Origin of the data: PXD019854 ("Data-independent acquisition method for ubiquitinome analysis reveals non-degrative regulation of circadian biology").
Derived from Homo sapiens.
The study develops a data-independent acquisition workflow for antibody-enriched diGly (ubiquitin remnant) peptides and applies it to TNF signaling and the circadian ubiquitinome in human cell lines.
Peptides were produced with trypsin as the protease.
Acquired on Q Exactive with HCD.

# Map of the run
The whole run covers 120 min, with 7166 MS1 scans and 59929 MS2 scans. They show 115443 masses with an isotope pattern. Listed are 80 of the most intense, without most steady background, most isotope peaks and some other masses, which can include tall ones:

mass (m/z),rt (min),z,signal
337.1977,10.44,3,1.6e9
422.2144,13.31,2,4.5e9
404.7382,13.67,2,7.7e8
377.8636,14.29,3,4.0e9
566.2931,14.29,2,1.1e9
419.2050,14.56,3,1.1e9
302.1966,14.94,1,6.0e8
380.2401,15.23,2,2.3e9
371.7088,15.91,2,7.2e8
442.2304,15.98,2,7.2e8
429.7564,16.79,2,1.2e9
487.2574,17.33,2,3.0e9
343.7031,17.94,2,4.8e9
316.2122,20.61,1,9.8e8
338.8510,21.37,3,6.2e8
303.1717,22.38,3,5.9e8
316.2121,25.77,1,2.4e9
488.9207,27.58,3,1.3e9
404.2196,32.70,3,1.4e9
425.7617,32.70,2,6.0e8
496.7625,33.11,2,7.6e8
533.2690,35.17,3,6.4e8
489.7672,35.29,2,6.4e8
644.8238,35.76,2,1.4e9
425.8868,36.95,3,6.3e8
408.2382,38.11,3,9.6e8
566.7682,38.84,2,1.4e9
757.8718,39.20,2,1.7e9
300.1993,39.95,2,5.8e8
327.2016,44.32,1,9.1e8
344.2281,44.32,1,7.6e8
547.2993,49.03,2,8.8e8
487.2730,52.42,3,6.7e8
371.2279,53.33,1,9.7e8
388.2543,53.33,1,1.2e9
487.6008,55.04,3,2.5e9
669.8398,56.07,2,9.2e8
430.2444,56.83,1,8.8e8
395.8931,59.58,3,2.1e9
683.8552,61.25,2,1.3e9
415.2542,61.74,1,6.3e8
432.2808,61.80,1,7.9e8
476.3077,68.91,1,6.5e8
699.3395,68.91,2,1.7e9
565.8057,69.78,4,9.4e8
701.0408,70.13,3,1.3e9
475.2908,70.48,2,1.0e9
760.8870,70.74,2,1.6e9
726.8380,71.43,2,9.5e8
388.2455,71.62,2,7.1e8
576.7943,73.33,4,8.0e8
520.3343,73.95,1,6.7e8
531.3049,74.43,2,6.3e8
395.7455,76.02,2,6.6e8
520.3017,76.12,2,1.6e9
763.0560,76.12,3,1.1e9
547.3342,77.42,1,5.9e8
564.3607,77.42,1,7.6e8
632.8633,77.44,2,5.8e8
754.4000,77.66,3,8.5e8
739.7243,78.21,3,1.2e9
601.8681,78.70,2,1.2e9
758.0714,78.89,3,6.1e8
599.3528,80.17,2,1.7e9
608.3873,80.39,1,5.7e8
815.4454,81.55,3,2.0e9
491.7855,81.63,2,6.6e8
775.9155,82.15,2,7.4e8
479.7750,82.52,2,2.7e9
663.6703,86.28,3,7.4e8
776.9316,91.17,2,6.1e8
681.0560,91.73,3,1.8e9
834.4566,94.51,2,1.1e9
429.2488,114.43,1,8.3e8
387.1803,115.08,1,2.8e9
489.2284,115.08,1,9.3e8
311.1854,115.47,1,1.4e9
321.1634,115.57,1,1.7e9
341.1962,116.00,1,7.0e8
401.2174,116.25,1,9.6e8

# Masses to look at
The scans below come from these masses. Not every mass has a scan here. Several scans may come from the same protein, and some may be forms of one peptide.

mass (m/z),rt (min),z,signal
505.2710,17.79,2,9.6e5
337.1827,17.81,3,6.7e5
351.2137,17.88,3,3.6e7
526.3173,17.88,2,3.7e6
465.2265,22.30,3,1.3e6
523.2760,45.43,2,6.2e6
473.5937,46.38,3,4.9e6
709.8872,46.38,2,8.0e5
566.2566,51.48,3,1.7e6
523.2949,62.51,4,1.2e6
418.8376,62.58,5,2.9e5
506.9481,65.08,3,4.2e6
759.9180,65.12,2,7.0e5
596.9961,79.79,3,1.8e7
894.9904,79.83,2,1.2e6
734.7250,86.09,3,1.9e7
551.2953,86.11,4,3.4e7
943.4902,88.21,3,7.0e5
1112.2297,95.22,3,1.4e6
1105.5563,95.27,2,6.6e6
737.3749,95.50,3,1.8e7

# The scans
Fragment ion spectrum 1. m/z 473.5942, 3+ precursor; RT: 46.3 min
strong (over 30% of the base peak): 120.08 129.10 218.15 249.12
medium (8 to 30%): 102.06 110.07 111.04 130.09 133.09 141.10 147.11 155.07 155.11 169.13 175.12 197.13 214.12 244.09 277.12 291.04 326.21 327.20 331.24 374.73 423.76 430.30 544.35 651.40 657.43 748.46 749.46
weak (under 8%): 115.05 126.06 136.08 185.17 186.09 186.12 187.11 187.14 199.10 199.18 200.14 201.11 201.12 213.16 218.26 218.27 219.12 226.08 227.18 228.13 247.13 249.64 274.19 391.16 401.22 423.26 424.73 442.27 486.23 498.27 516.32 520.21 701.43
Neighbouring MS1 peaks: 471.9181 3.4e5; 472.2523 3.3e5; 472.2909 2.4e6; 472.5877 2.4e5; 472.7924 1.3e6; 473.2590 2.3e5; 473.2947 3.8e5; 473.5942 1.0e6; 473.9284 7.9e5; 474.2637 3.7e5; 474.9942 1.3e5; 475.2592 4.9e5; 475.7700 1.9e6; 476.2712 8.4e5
Possible sequences:
  FENEK[GG]INVIAK (0.99)
Explained peaks:
mz,ion
120.08,imm. F
249.12,a2
218.15,y2
129.10,y1-H2O
147.11,y1
277.12,b2
544.35,y5
331.24,y3
130.09,y1-NH3
214.12,NV internal
327.20,INV internal
657.43,y6
430.30,y4
244.09,EN internal
102.06,imm. E
186.12,NV-CO internal
228.13,IN internal
200.14,y2-H2O
213.16,VI internal
226.08,EN-H2O internal
391.16,b3
520.21,b4
201.12,y2-NH3
185.17,VI-CO internal
486.23,b7-H2O(2+)

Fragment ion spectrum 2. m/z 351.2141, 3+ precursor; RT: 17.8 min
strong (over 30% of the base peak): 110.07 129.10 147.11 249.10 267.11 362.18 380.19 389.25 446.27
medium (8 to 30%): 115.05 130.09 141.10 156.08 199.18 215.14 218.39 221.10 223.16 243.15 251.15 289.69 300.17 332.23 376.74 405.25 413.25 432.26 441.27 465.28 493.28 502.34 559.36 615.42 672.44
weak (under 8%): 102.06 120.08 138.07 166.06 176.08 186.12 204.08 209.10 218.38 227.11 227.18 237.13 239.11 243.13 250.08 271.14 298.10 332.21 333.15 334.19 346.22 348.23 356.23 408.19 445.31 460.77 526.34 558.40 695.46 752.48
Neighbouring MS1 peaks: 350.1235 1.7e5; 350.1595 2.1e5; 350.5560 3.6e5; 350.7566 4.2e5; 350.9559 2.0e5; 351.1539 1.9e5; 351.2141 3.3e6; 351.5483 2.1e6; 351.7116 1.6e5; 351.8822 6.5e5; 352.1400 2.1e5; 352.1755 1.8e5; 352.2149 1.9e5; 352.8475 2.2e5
Possible sequences:
  IEHLIGK[GG]K (0.99)
Explained peaks:
mz,ion
110.07,imm. H
249.10,EH-H2O internal
380.19,b3
267.11,EH internal
129.10,y1-H2O
389.25,y2
446.27,y3
362.18,b3-H2O
147.11,y1
559.36,y4
251.15,HL internal
672.44,y5
130.09,y1-NH3
215.14,a2
223.16,HL-CO internal
405.25,y6(2+)
300.17,GK[GG] internal
493.28,b4
413.25,IGK[GG] internal
199.18,LI-CO internal
465.28,a4
460.77,y7-H2O(2+)
243.13,b2
239.11,EH-CO internal
526.34,LIGK[GG] internal
102.06,imm. E
227.18,LI internal

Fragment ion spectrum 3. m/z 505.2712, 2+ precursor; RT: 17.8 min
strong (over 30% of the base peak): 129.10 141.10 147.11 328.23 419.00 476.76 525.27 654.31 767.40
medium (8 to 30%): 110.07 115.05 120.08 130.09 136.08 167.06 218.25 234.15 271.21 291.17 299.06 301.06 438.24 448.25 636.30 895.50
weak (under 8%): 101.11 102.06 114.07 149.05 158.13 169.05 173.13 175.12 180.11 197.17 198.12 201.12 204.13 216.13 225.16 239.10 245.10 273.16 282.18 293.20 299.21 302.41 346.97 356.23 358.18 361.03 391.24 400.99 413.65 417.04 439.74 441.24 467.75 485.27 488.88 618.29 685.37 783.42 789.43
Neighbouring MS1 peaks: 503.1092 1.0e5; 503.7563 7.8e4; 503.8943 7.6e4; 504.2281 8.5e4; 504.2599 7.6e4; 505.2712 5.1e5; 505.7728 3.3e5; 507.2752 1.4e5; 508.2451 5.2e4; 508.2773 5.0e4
Possible sequences:
  K[GG]IESFGSK (0.99)
Explained peaks:
mz,ion
654.31,y6
129.10,y1-H2O
147.11,y1
767.40,y7
525.27,y5
328.23,a2
291.17,y3
636.30,y6-H2O
130.09,y1-NH3
234.15,y2
438.24,y4
120.08,imm. F
485.27,b3
356.23,b2
216.13,y2-H2O
101.11,imm. K
102.06,imm. E
273.16,y3-H2O

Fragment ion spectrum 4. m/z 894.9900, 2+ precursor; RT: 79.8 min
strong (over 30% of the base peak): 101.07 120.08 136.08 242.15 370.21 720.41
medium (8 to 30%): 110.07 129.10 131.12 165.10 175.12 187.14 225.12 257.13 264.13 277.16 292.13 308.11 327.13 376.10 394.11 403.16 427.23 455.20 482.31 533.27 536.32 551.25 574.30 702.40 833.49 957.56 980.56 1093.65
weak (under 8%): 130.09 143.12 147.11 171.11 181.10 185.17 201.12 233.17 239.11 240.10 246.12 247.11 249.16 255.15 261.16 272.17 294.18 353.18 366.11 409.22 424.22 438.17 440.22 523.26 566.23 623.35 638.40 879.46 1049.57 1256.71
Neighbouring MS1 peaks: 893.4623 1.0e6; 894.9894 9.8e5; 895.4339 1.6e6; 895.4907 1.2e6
Possible sequences:
  LQQYYIFIPSK[GG]FK (0.99)
Explained peaks:
mz,ion
720.41,y5
136.08,imm. Y
242.15,b2
120.08,imm. F
101.07,imm. Q
370.21,b3
980.56,y7
292.13,QY internal
833.49,y6
574.30,PSK[GG]F internal
225.12,b2-NH3
257.13,QQ internal
427.23,PSK[GG] internal
264.13,QY-CO internal
455.20,QYY internal
1093.65,y8
129.10,y1-H2O
327.13,YY internal
533.27,b4
702.40,y5-H2O
277.16,y2-NH3
536.32,y3
261.16,IF internal
1256.71,y9
409.22,PSK[GG]-H2O internal
130.09,y1-NH3
440.22,YYI internal
147.11,y1
353.18,b3-NH3
424.22,YIF internal
623.35,y4
294.18,y2
233.17,IF-CO internal

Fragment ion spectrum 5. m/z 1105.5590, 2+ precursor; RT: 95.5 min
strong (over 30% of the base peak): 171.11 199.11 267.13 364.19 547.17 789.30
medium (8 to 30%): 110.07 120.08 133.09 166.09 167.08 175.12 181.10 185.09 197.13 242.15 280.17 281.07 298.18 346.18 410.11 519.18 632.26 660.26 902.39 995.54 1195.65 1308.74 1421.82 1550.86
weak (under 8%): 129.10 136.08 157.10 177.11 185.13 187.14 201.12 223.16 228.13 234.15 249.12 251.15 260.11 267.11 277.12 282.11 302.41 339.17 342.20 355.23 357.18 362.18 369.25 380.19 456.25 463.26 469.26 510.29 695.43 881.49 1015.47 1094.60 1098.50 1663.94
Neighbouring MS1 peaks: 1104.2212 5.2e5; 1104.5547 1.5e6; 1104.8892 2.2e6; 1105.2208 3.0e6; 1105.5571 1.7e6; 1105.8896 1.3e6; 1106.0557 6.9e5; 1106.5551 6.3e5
Possible sequences:
  C[Pyro-carbamidomethyl]HEHIEILTVNGELLFFR (0.75)
Explained peaks:
mz,ion
547.17,b4
789.30,b6
519.18,a4
660.26,b5
410.11,b3
1550.86,y13
110.07,imm. H
1308.74,y11
1195.65,y10
902.39,b7
632.26,a5
120.08,imm. F
1421.82,y12
175.12,y1
281.07,b2
995.54,y8
1094.60,y9
1663.94,y14
1015.47,b8
881.49,y7
469.26,y3
380.19,EHI internal
695.43,y5
362.18,EHI-H2O internal
1098.50,b9-H2O

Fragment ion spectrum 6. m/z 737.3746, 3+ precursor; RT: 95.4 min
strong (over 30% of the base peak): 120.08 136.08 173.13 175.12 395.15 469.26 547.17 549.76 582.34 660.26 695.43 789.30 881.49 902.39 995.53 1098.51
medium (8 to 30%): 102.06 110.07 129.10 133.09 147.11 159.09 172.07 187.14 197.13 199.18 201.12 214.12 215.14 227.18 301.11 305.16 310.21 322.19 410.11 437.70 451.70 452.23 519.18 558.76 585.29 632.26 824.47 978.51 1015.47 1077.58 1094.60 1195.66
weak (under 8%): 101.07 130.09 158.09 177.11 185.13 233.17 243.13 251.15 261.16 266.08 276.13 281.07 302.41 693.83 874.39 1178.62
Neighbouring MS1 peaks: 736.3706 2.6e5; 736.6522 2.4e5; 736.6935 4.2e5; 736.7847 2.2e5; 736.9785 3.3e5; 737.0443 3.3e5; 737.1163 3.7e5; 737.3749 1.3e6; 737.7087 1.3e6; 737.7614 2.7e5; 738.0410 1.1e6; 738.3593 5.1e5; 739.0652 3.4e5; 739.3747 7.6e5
Possible sequences:
  C[Pyro-carbamidomethyl]HEHIEILTVNGELLFFR (0.75)
Explained peaks:
mz,ion
789.30,b6
902.39,b7
995.53,y8
547.17,b4
120.08,imm. F
469.26,y3
695.43,y5
582.34,y4
549.76,b9-H2O(2+)
881.49,y7
395.15,b6(2+)
175.12,y1
1098.51,b9-H2O
660.26,b5
173.13,TV-CO internal
451.70,b7(2+)
110.07,imm. H
187.14,LT-CO internal
201.12,TV internal
322.19,y2
1015.47,b8
978.51,y8-NH3
215.14,LT internal
197.13,LT-H2O internal
519.18,a4
824.47,y6
632.26,a5
301.11,NGE internal
199.18,IL-CO internal
172.07,NG internal
558.76,b9(2+)
214.12,VN internal
1094.60,y9
227.18,IL internal
305.16,y2-NH3
102.06,imm. E
1195.66,y10
410.11,b3
452.23,y3-NH3
1077.58,y9-NH3
874.39,a7
693.83,b12(2+)
251.15,HI internal
1178.62,y10-NH3
243.13,IE internal
233.17,LF-CO internal
158.09,y1-NH3
281.07,b2
261.16,LF internal

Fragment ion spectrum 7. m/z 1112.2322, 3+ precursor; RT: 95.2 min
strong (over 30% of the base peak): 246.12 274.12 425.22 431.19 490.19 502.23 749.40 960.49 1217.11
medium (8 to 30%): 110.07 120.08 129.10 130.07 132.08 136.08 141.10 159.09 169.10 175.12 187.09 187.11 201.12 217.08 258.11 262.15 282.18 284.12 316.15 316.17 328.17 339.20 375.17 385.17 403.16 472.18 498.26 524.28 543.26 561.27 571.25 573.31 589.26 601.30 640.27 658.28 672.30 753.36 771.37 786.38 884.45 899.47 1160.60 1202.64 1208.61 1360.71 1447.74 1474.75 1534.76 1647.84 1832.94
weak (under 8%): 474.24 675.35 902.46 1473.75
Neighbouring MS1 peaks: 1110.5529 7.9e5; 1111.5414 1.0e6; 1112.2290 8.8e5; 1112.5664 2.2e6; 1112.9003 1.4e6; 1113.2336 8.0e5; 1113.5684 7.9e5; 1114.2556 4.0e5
Possible sequences:
  SWTDVSLLPAFDAVGQLSSGTK[GG]PNPQVYSR (0.99)
Explained peaks:
mz,ion
960.49,y8
274.12,b2
246.12,a2
425.22,y3
749.40,y6
490.19,b4
1217.11,y22(2+)
502.23,WTDV internal
431.19,PAFD internal
472.18,b4-H2O
159.09,imm. W
1534.76,y13
175.12,y1
771.37,b7-H2O
571.25,b5-H2O
1832.94,y16
136.08,imm. Y
120.08,imm. F
262.15,y2
601.30,PAFDAV internal
589.26,b5
1208.61,y22-NH3(2+)
169.10,PA internal
1360.71,y11
524.28,y4
201.12,SL internal
217.08,TD internal
1647.84,y14
561.27,a5
1447.74,y12
375.17,b3
403.16,WTD internal
884.45,b8-H2O
1202.64,y9
316.17,PAF internal
282.18,LPA internal
141.10,PA-CO internal
187.11,VS internal
902.46,b8

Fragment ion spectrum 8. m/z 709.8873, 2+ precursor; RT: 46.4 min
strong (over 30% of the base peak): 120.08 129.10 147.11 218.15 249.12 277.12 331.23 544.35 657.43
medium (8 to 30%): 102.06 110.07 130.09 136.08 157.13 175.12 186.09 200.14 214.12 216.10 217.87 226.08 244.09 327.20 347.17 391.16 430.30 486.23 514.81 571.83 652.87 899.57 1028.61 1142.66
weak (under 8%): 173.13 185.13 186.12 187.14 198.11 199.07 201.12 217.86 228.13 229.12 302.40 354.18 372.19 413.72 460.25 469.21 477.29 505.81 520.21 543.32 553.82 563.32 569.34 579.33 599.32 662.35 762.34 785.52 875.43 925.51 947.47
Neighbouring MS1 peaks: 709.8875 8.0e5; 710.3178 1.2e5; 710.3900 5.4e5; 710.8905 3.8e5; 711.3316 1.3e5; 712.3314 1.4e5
Same neutral mass as scan 1, at another charge and at about the same time. Shared peaks include that scan's b3, b4, y1, y2, y3, y4, y5 and y6.
Possible sequences:
  FENEK[GG]INVIAK (0.99)
Explained peaks:
mz,ion
120.08,imm. F
218.15,y2
249.12,a2
147.11,y1
277.12,b2
657.43,y6
544.35,y5
129.10,y1-H2O
331.23,y3
130.09,y1-NH3
899.57,y7
327.20,INV internal
200.14,y2-H2O
1142.66,y9
226.08,EN-H2O internal
244.09,EN internal
102.06,imm. E
486.23,b7-H2O(2+)
430.30,y4
1028.61,y8
391.16,b3
157.13,IA-CO internal
514.81,y8(2+)
214.12,NV internal
571.83,y9(2+)
216.10,EN-CO internal
201.12,y2-NH3
228.13,IN internal
185.13,IA internal
875.43,b6
520.21,b4
186.12,NV-CO internal
372.19,EK[GG] internal
762.34,b5
563.32,y9-NH3(2+)
505.81,y8-H2O(2+)
354.18,EK[GG]-H2O internal
569.34,K[GG]INV internal
599.32,NEK[GG]I internal

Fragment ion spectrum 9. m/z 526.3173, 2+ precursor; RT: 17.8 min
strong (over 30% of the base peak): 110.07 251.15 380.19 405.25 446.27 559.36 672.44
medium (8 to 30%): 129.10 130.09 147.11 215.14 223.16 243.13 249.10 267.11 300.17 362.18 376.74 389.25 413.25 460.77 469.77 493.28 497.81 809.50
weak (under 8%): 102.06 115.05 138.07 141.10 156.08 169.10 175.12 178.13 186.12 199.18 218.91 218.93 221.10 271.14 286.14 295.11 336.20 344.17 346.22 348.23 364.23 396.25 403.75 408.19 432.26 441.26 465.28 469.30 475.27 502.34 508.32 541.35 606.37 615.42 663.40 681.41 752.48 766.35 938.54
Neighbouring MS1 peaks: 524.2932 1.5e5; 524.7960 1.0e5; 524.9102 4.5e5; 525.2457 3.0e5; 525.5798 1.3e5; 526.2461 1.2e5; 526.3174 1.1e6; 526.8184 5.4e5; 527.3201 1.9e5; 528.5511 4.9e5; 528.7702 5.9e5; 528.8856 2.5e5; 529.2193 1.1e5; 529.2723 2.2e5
The same neutral mass as scan 2, in a different charge state and at about the same time. The peaks in common include scan 2's b3, b4, y1, y2, y3, y4, y5 and y6(2+).
Possible sequences:
  IEHLIGK[GG]K (0.99)
Explained peaks:
mz,ion
405.25,y6(2+)
559.36,y4
110.07,imm. H
380.19,b3
446.27,y3
672.44,y5
251.15,HL internal
215.14,a2
129.10,y1-H2O
223.16,HL-CO internal
809.50,y6
493.28,b4
362.18,b3-H2O
267.11,EH internal
147.11,y1
389.25,y2
413.25,IGK[GG] internal
249.10,EH-H2O internal
460.77,y7-H2O(2+)
469.77,y7(2+)
300.17,GK[GG] internal
130.09,y1-NH3
243.13,b2
465.28,a4
606.37,b5
364.23,HLI internal
102.06,imm. E
938.54,y7
541.35,y4-H2O
475.27,b4-H2O

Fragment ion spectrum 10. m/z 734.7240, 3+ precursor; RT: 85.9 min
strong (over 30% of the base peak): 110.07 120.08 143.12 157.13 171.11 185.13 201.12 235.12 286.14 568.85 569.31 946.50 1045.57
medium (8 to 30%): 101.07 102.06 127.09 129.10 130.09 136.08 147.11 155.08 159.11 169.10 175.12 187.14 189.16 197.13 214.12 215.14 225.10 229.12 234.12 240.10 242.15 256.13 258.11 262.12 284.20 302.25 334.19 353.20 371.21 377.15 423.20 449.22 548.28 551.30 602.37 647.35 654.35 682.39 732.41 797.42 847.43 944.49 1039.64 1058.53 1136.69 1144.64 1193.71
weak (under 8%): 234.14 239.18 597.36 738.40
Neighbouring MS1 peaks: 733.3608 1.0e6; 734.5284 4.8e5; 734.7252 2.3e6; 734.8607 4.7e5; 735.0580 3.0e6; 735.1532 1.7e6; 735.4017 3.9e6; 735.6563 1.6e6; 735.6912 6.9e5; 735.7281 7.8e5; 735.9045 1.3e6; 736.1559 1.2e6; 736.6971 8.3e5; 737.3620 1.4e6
Possible sequences:
  GLDIPHVDVVVNFDIPTHSK (0.99)
Explained peaks:
mz,ion
569.31,y5
120.08,imm. F
143.12,a2
110.07,imm. H
286.14,b3
171.11,b2
235.12,PH internal
1045.57,b10
201.12,LD-CO internal
946.50,b9
797.42,y7
682.39,y6
371.21,y3
214.12,VN internal
647.35,PHVDVV internal
229.12,LD internal
129.10,y1-H2O
548.28,PHVDV internal
449.22,PHVD internal
1058.53,y9
944.49,y8
234.12,NF-CO internal
551.30,y5-H2O
262.12,NF internal
847.43,b8
130.09,y1-NH3
147.11,y1
377.15,NFD internal
225.10,HS internal
1144.64,b11
732.41,b7
423.20,PTHS internal
334.19,PHV internal
353.20,y3-H2O
234.14,y2

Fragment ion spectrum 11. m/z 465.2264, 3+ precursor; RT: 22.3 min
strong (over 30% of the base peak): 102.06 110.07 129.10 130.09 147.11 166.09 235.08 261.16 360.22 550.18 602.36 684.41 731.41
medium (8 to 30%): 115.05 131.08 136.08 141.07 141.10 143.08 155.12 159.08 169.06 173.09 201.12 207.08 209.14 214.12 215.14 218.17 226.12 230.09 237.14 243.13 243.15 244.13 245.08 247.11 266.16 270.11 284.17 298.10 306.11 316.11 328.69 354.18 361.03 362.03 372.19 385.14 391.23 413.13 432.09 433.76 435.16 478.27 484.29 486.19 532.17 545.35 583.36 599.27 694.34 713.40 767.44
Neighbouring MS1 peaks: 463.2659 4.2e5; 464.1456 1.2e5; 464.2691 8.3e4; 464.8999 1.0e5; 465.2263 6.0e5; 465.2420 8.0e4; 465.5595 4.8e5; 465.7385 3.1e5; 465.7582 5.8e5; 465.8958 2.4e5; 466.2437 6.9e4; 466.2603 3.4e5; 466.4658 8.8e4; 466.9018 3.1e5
Possible sequences:
  M[Oxidation]SAEDIEK[GG]VNK (0.99)
Explained peaks:
mz,ion
129.10,y1-H2O
261.16,y2
147.11,y1
102.06,imm. E
360.22,y3
602.36,y4
550.18,b5
130.09,y1-NH3
235.08,b2
731.41,y5
306.11,b3
486.19,b5-CH4SO
244.13,y2-NH3
207.08,a2
713.40,y5-H2O
599.27,b6-CH4SO
316.11,AED internal
532.17,b5-H2O
243.15,y2-H2O
131.08,y2(2+)
435.16,b4
298.10,AED-H2O internal

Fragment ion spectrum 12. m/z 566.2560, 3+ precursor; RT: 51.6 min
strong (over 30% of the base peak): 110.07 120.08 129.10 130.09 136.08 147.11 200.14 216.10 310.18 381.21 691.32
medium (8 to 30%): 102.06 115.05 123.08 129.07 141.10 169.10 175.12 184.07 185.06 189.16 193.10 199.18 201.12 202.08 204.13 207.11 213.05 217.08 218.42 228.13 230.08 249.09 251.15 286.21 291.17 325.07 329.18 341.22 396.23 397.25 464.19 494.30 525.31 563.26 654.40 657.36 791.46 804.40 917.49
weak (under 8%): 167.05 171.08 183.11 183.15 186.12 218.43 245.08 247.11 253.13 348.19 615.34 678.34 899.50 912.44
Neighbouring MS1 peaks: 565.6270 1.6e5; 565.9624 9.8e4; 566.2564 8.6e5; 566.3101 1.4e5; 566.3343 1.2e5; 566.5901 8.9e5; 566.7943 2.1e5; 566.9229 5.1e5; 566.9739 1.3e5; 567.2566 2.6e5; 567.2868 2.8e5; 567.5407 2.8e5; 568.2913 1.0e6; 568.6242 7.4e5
Possible sequences:
  NDEEYM[Oxidation]K[GG]YLAYK (0.99)
Explained peaks:
mz,ion
136.08,imm. Y
147.11,y1
129.10,y1-H2O
381.21,y3
310.18,y2
130.09,y1-NH3
494.30,y4
329.18,y5(2+)
102.06,imm. E
657.36,y5
230.08,b2
202.08,a2
213.05,b2-NH3
899.50,y6
348.19,YLA internal
Looks chimeric with: NLLHHILSGK, 2+, precursor 566.34. Ions: y2 204.13, b2 228.13, y3 291.17, b3 341.22, b5 615.34, y6 654.40, y7 791.46

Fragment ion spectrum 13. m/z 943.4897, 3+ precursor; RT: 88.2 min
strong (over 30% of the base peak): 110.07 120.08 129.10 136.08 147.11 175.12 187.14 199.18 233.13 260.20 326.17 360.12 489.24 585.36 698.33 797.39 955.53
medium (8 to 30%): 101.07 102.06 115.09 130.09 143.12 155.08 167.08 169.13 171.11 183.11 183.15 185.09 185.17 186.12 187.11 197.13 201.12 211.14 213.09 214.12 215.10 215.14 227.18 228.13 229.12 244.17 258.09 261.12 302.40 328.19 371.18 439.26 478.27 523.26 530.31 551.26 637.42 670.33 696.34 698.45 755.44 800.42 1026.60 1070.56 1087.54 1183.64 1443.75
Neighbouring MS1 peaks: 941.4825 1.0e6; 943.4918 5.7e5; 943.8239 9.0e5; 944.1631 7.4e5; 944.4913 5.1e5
Possible sequences:
  LLGK[GG]QTGLTPDM[Oxidation]PYLDPC[Carbamidomethyl]LPLDIK (0.90)
Explained peaks:
mz,ion
955.53,y8
585.36,y5
136.08,imm. Y
360.12,PDM[Oxidation] internal
199.18,a2
147.11,y1
129.10,y1-H2O
326.17,LDP internal
489.24,PYLD internal
260.20,y2
1070.56,y9
696.34,PC[Carbamidomethyl]LPLD internal
1183.64,y10
227.18,b2
101.07,imm. Q
478.27,y8(2+)
130.09,y1-NH3
371.18,PC[Carbamidomethyl]L internal
1026.60,b9
439.26,LPLD internal
1443.75,y12
698.45,y6
755.44,b6

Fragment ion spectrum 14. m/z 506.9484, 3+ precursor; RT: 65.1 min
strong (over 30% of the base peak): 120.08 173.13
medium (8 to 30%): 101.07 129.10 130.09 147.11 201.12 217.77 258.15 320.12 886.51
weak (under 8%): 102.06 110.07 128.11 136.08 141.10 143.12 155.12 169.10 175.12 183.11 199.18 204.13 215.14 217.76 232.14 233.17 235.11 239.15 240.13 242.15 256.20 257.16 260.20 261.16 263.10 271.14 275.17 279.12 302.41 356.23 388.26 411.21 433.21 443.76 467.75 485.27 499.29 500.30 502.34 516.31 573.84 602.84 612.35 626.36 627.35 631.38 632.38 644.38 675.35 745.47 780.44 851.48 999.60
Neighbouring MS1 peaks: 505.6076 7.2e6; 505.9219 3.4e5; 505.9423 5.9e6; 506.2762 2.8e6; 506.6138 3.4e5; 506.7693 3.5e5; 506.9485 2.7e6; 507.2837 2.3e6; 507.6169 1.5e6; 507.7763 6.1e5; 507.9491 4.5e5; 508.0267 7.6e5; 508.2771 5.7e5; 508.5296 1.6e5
Possible sequences:
  TVGDFLK[GG]QQLQK (0.99)
Explained peaks:
mz,ion
173.13,a2
120.08,imm. F
129.10,y1-H2O
147.11,y1
201.12,b2
320.12,GDF internal
101.07,imm. Q
258.15,b3
130.09,y1-NH3
886.51,y6
644.38,y5
388.26,y3
275.17,y2
627.35,y5-NH3
516.31,y4
257.16,y2-H2O
242.15,QL internal
233.17,FL-CO internal
500.30,y7(2+)
999.60,y7
443.76,y6(2+)
240.13,b3-H2O
183.11,b2-H2O
499.29,y4-NH3
573.84,y8(2+)
263.10,DF internal
612.35,LK[GG]QQ internal
433.21,GDFL internal
235.11,DF-CO internal
261.16,FL internal
356.23,LK[GG] internal

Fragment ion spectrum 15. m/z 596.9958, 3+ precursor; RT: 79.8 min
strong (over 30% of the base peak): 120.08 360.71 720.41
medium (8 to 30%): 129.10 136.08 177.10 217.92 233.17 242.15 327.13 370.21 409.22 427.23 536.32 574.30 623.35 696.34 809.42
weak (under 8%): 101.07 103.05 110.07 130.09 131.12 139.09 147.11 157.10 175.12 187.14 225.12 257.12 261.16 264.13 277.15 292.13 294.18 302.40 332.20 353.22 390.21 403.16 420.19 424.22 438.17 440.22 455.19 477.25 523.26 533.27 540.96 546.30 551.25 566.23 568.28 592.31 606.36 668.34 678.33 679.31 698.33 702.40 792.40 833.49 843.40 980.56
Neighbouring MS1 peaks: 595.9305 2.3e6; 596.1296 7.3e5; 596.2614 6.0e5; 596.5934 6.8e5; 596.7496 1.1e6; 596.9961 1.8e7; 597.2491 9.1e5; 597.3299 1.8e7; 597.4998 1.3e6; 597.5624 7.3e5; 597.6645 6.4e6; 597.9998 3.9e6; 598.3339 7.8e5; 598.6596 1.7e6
The same neutral mass as scan 4, in a different charge state and at about the same time. Shared peaks include that scan's b4, y1, y2, y3, y4, y5, y6 and y7.
Possible sequences:
  LQQYYIFIPSK[GG]FK (0.99)
Explained peaks:
mz,ion
120.08,imm. F
720.41,y5
360.71,y5(2+)
136.08,imm. Y
623.35,y4
574.30,PSK[GG]F internal
536.32,y3
696.34,b5
233.17,IF-CO internal
427.23,PSK[GG] internal
409.22,PSK[GG]-H2O internal
242.15,b2
370.21,b3
129.10,y1-H2O
809.42,b6
327.13,YY internal
455.19,QYY internal
702.40,y5-H2O
261.16,IF internal
257.12,QQ internal
833.49,y6
679.31,b5-NH3
292.13,QY internal
294.18,y2
390.21,K[GG]F internal
533.27,b4
277.15,y2-NH3
101.07,imm. Q
440.22,YYI internal
424.22,YIF internal
568.28,QYYI internal
980.56,y7
420.19,QQY internal
147.11,y1
477.25,SK[GG]F internal
264.13,QY-CO internal
130.09,y1-NH3
792.40,b6-NH3
668.34,a5
678.33,b5-H2O
225.12,b2-NH3

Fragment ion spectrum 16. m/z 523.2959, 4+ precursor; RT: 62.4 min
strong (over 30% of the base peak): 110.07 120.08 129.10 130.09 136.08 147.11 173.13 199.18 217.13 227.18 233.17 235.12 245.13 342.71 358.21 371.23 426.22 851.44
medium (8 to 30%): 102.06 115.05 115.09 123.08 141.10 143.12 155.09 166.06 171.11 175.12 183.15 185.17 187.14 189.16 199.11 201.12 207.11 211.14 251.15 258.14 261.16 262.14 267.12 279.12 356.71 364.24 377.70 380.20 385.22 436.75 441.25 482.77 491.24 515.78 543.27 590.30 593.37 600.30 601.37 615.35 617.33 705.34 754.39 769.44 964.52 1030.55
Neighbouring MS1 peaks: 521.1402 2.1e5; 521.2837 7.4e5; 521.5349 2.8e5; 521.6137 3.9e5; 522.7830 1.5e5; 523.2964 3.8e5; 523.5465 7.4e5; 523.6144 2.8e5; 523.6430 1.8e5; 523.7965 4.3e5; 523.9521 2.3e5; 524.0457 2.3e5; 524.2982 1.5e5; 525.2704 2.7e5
Possible sequences:
  LLHK[GG]YPFILPHQQVDK (0.99)
Explained peaks:
mz,ion
110.07,imm. H
120.08,imm. F
199.18,a2
851.44,y7
245.13,PF internal
426.22,y7(2+)
136.08,imm. Y
129.10,y1-H2O
227.18,b2
217.13,PF-CO internal
147.11,y1
358.21,PFI internal
235.12,PH internal
233.17,FI-CO internal
130.09,y1-NH3
377.70,y6(2+)
261.16,FI internal
364.24,b3
262.14,y2
617.33,y5
251.15,LH internal
754.39,y6
482.77,y8(2+)
380.20,HK[GG] internal
964.52,y8
441.25,y11(3+)
491.24,PHQQ internal
590.30,PHQQV internal
600.30,y5-NH3
385.22,b5(2+)
211.14,LP internal
705.34,PHQQVD internal
543.27,HK[GG]Y internal
769.44,b5
183.15,LP-CO internal

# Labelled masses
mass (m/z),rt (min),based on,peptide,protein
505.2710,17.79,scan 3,K[GG]IESFGSK,PPIF
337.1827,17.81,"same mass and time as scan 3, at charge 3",K[GG]IESFGSK,PPIF
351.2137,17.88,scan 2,IEHLIGK[GG]K,DDX47
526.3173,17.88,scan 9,IEHLIGK[GG]K,DDX47
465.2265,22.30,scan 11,M[Oxidation]SAEDIEK[GG]VNK,MCTS1 (or a close relative)
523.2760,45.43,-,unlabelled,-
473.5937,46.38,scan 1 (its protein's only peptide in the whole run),FENEK[GG]INVIAK,IBTK (rests on one peptide)
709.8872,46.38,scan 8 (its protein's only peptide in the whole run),FENEK[GG]INVIAK,IBTK (rests on one peptide)
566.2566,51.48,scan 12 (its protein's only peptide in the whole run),NDEEYM[Oxidation]K[GG]YLAYK,FUT11 (rests on one peptide)
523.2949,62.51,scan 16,LLHK[GG]YPFILPHQQVDK,MCTS1 (or a close relative)
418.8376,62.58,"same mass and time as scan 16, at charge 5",LLHK[GG]YPFILPHQQVDK,MCTS1 (or a close relative)
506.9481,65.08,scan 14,TVGDFLK[GG]QQLQK,OAS3
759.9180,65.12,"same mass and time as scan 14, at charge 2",TVGDFLK[GG]QQLQK,OAS3
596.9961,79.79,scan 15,LQQYYIFIPSK[GG]FK,DDX47
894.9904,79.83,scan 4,LQQYYIFIPSK[GG]FK,DDX47
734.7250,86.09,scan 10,GLDIPHVDVVVNFDIPTHSK,DDX47
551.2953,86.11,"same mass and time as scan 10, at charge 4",GLDIPHVDVVVNFDIPTHSK,DDX47
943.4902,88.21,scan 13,LLGK[GG]QTGLTPDM[Oxidation]PYLDPC[Carbamidomethyl]LPLDIK,ENTPD4
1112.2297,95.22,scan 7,SWTDVSLLPAFDAVGQLSSGTK[GG]PNPQVYSR,OAS3
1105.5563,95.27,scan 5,C[Pyro-carbamidomethyl]HEHIEILTVNGELLFFR (uncertain),"MCTS1, if the peptide is right"
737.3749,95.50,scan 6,C[Pyro-carbamidomethyl]HEHIEILTVNGELLFFR (uncertain),"MCTS1, if the peptide is right"

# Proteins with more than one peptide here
- Scans 2, 4, 9, 10 and 15: 3 peptides of Probable ATP-dependent RNA helicase DDX47 (DDX47, Q9H0S4). These scans cover residues 238-250, 326-345 and 378-385 of its 455 residues.
- Scans 7 and 14: 2 peptides of 2'-5'-oligoadenylate synthase 3 (OAS3, Q9Y6K5). These scans cover residues 539-568 and 1022-1033 of its 1087 residues.
- Scans 11 and 16: 2 peptides of Malignant T-cell-amplified sequence 1 (MCTS1, Q9ULC4). These scans cover residues 84-99 and 150-160 of its 181 residues. Each could also come from a close relative. Scans 5 and 6 may belong here too.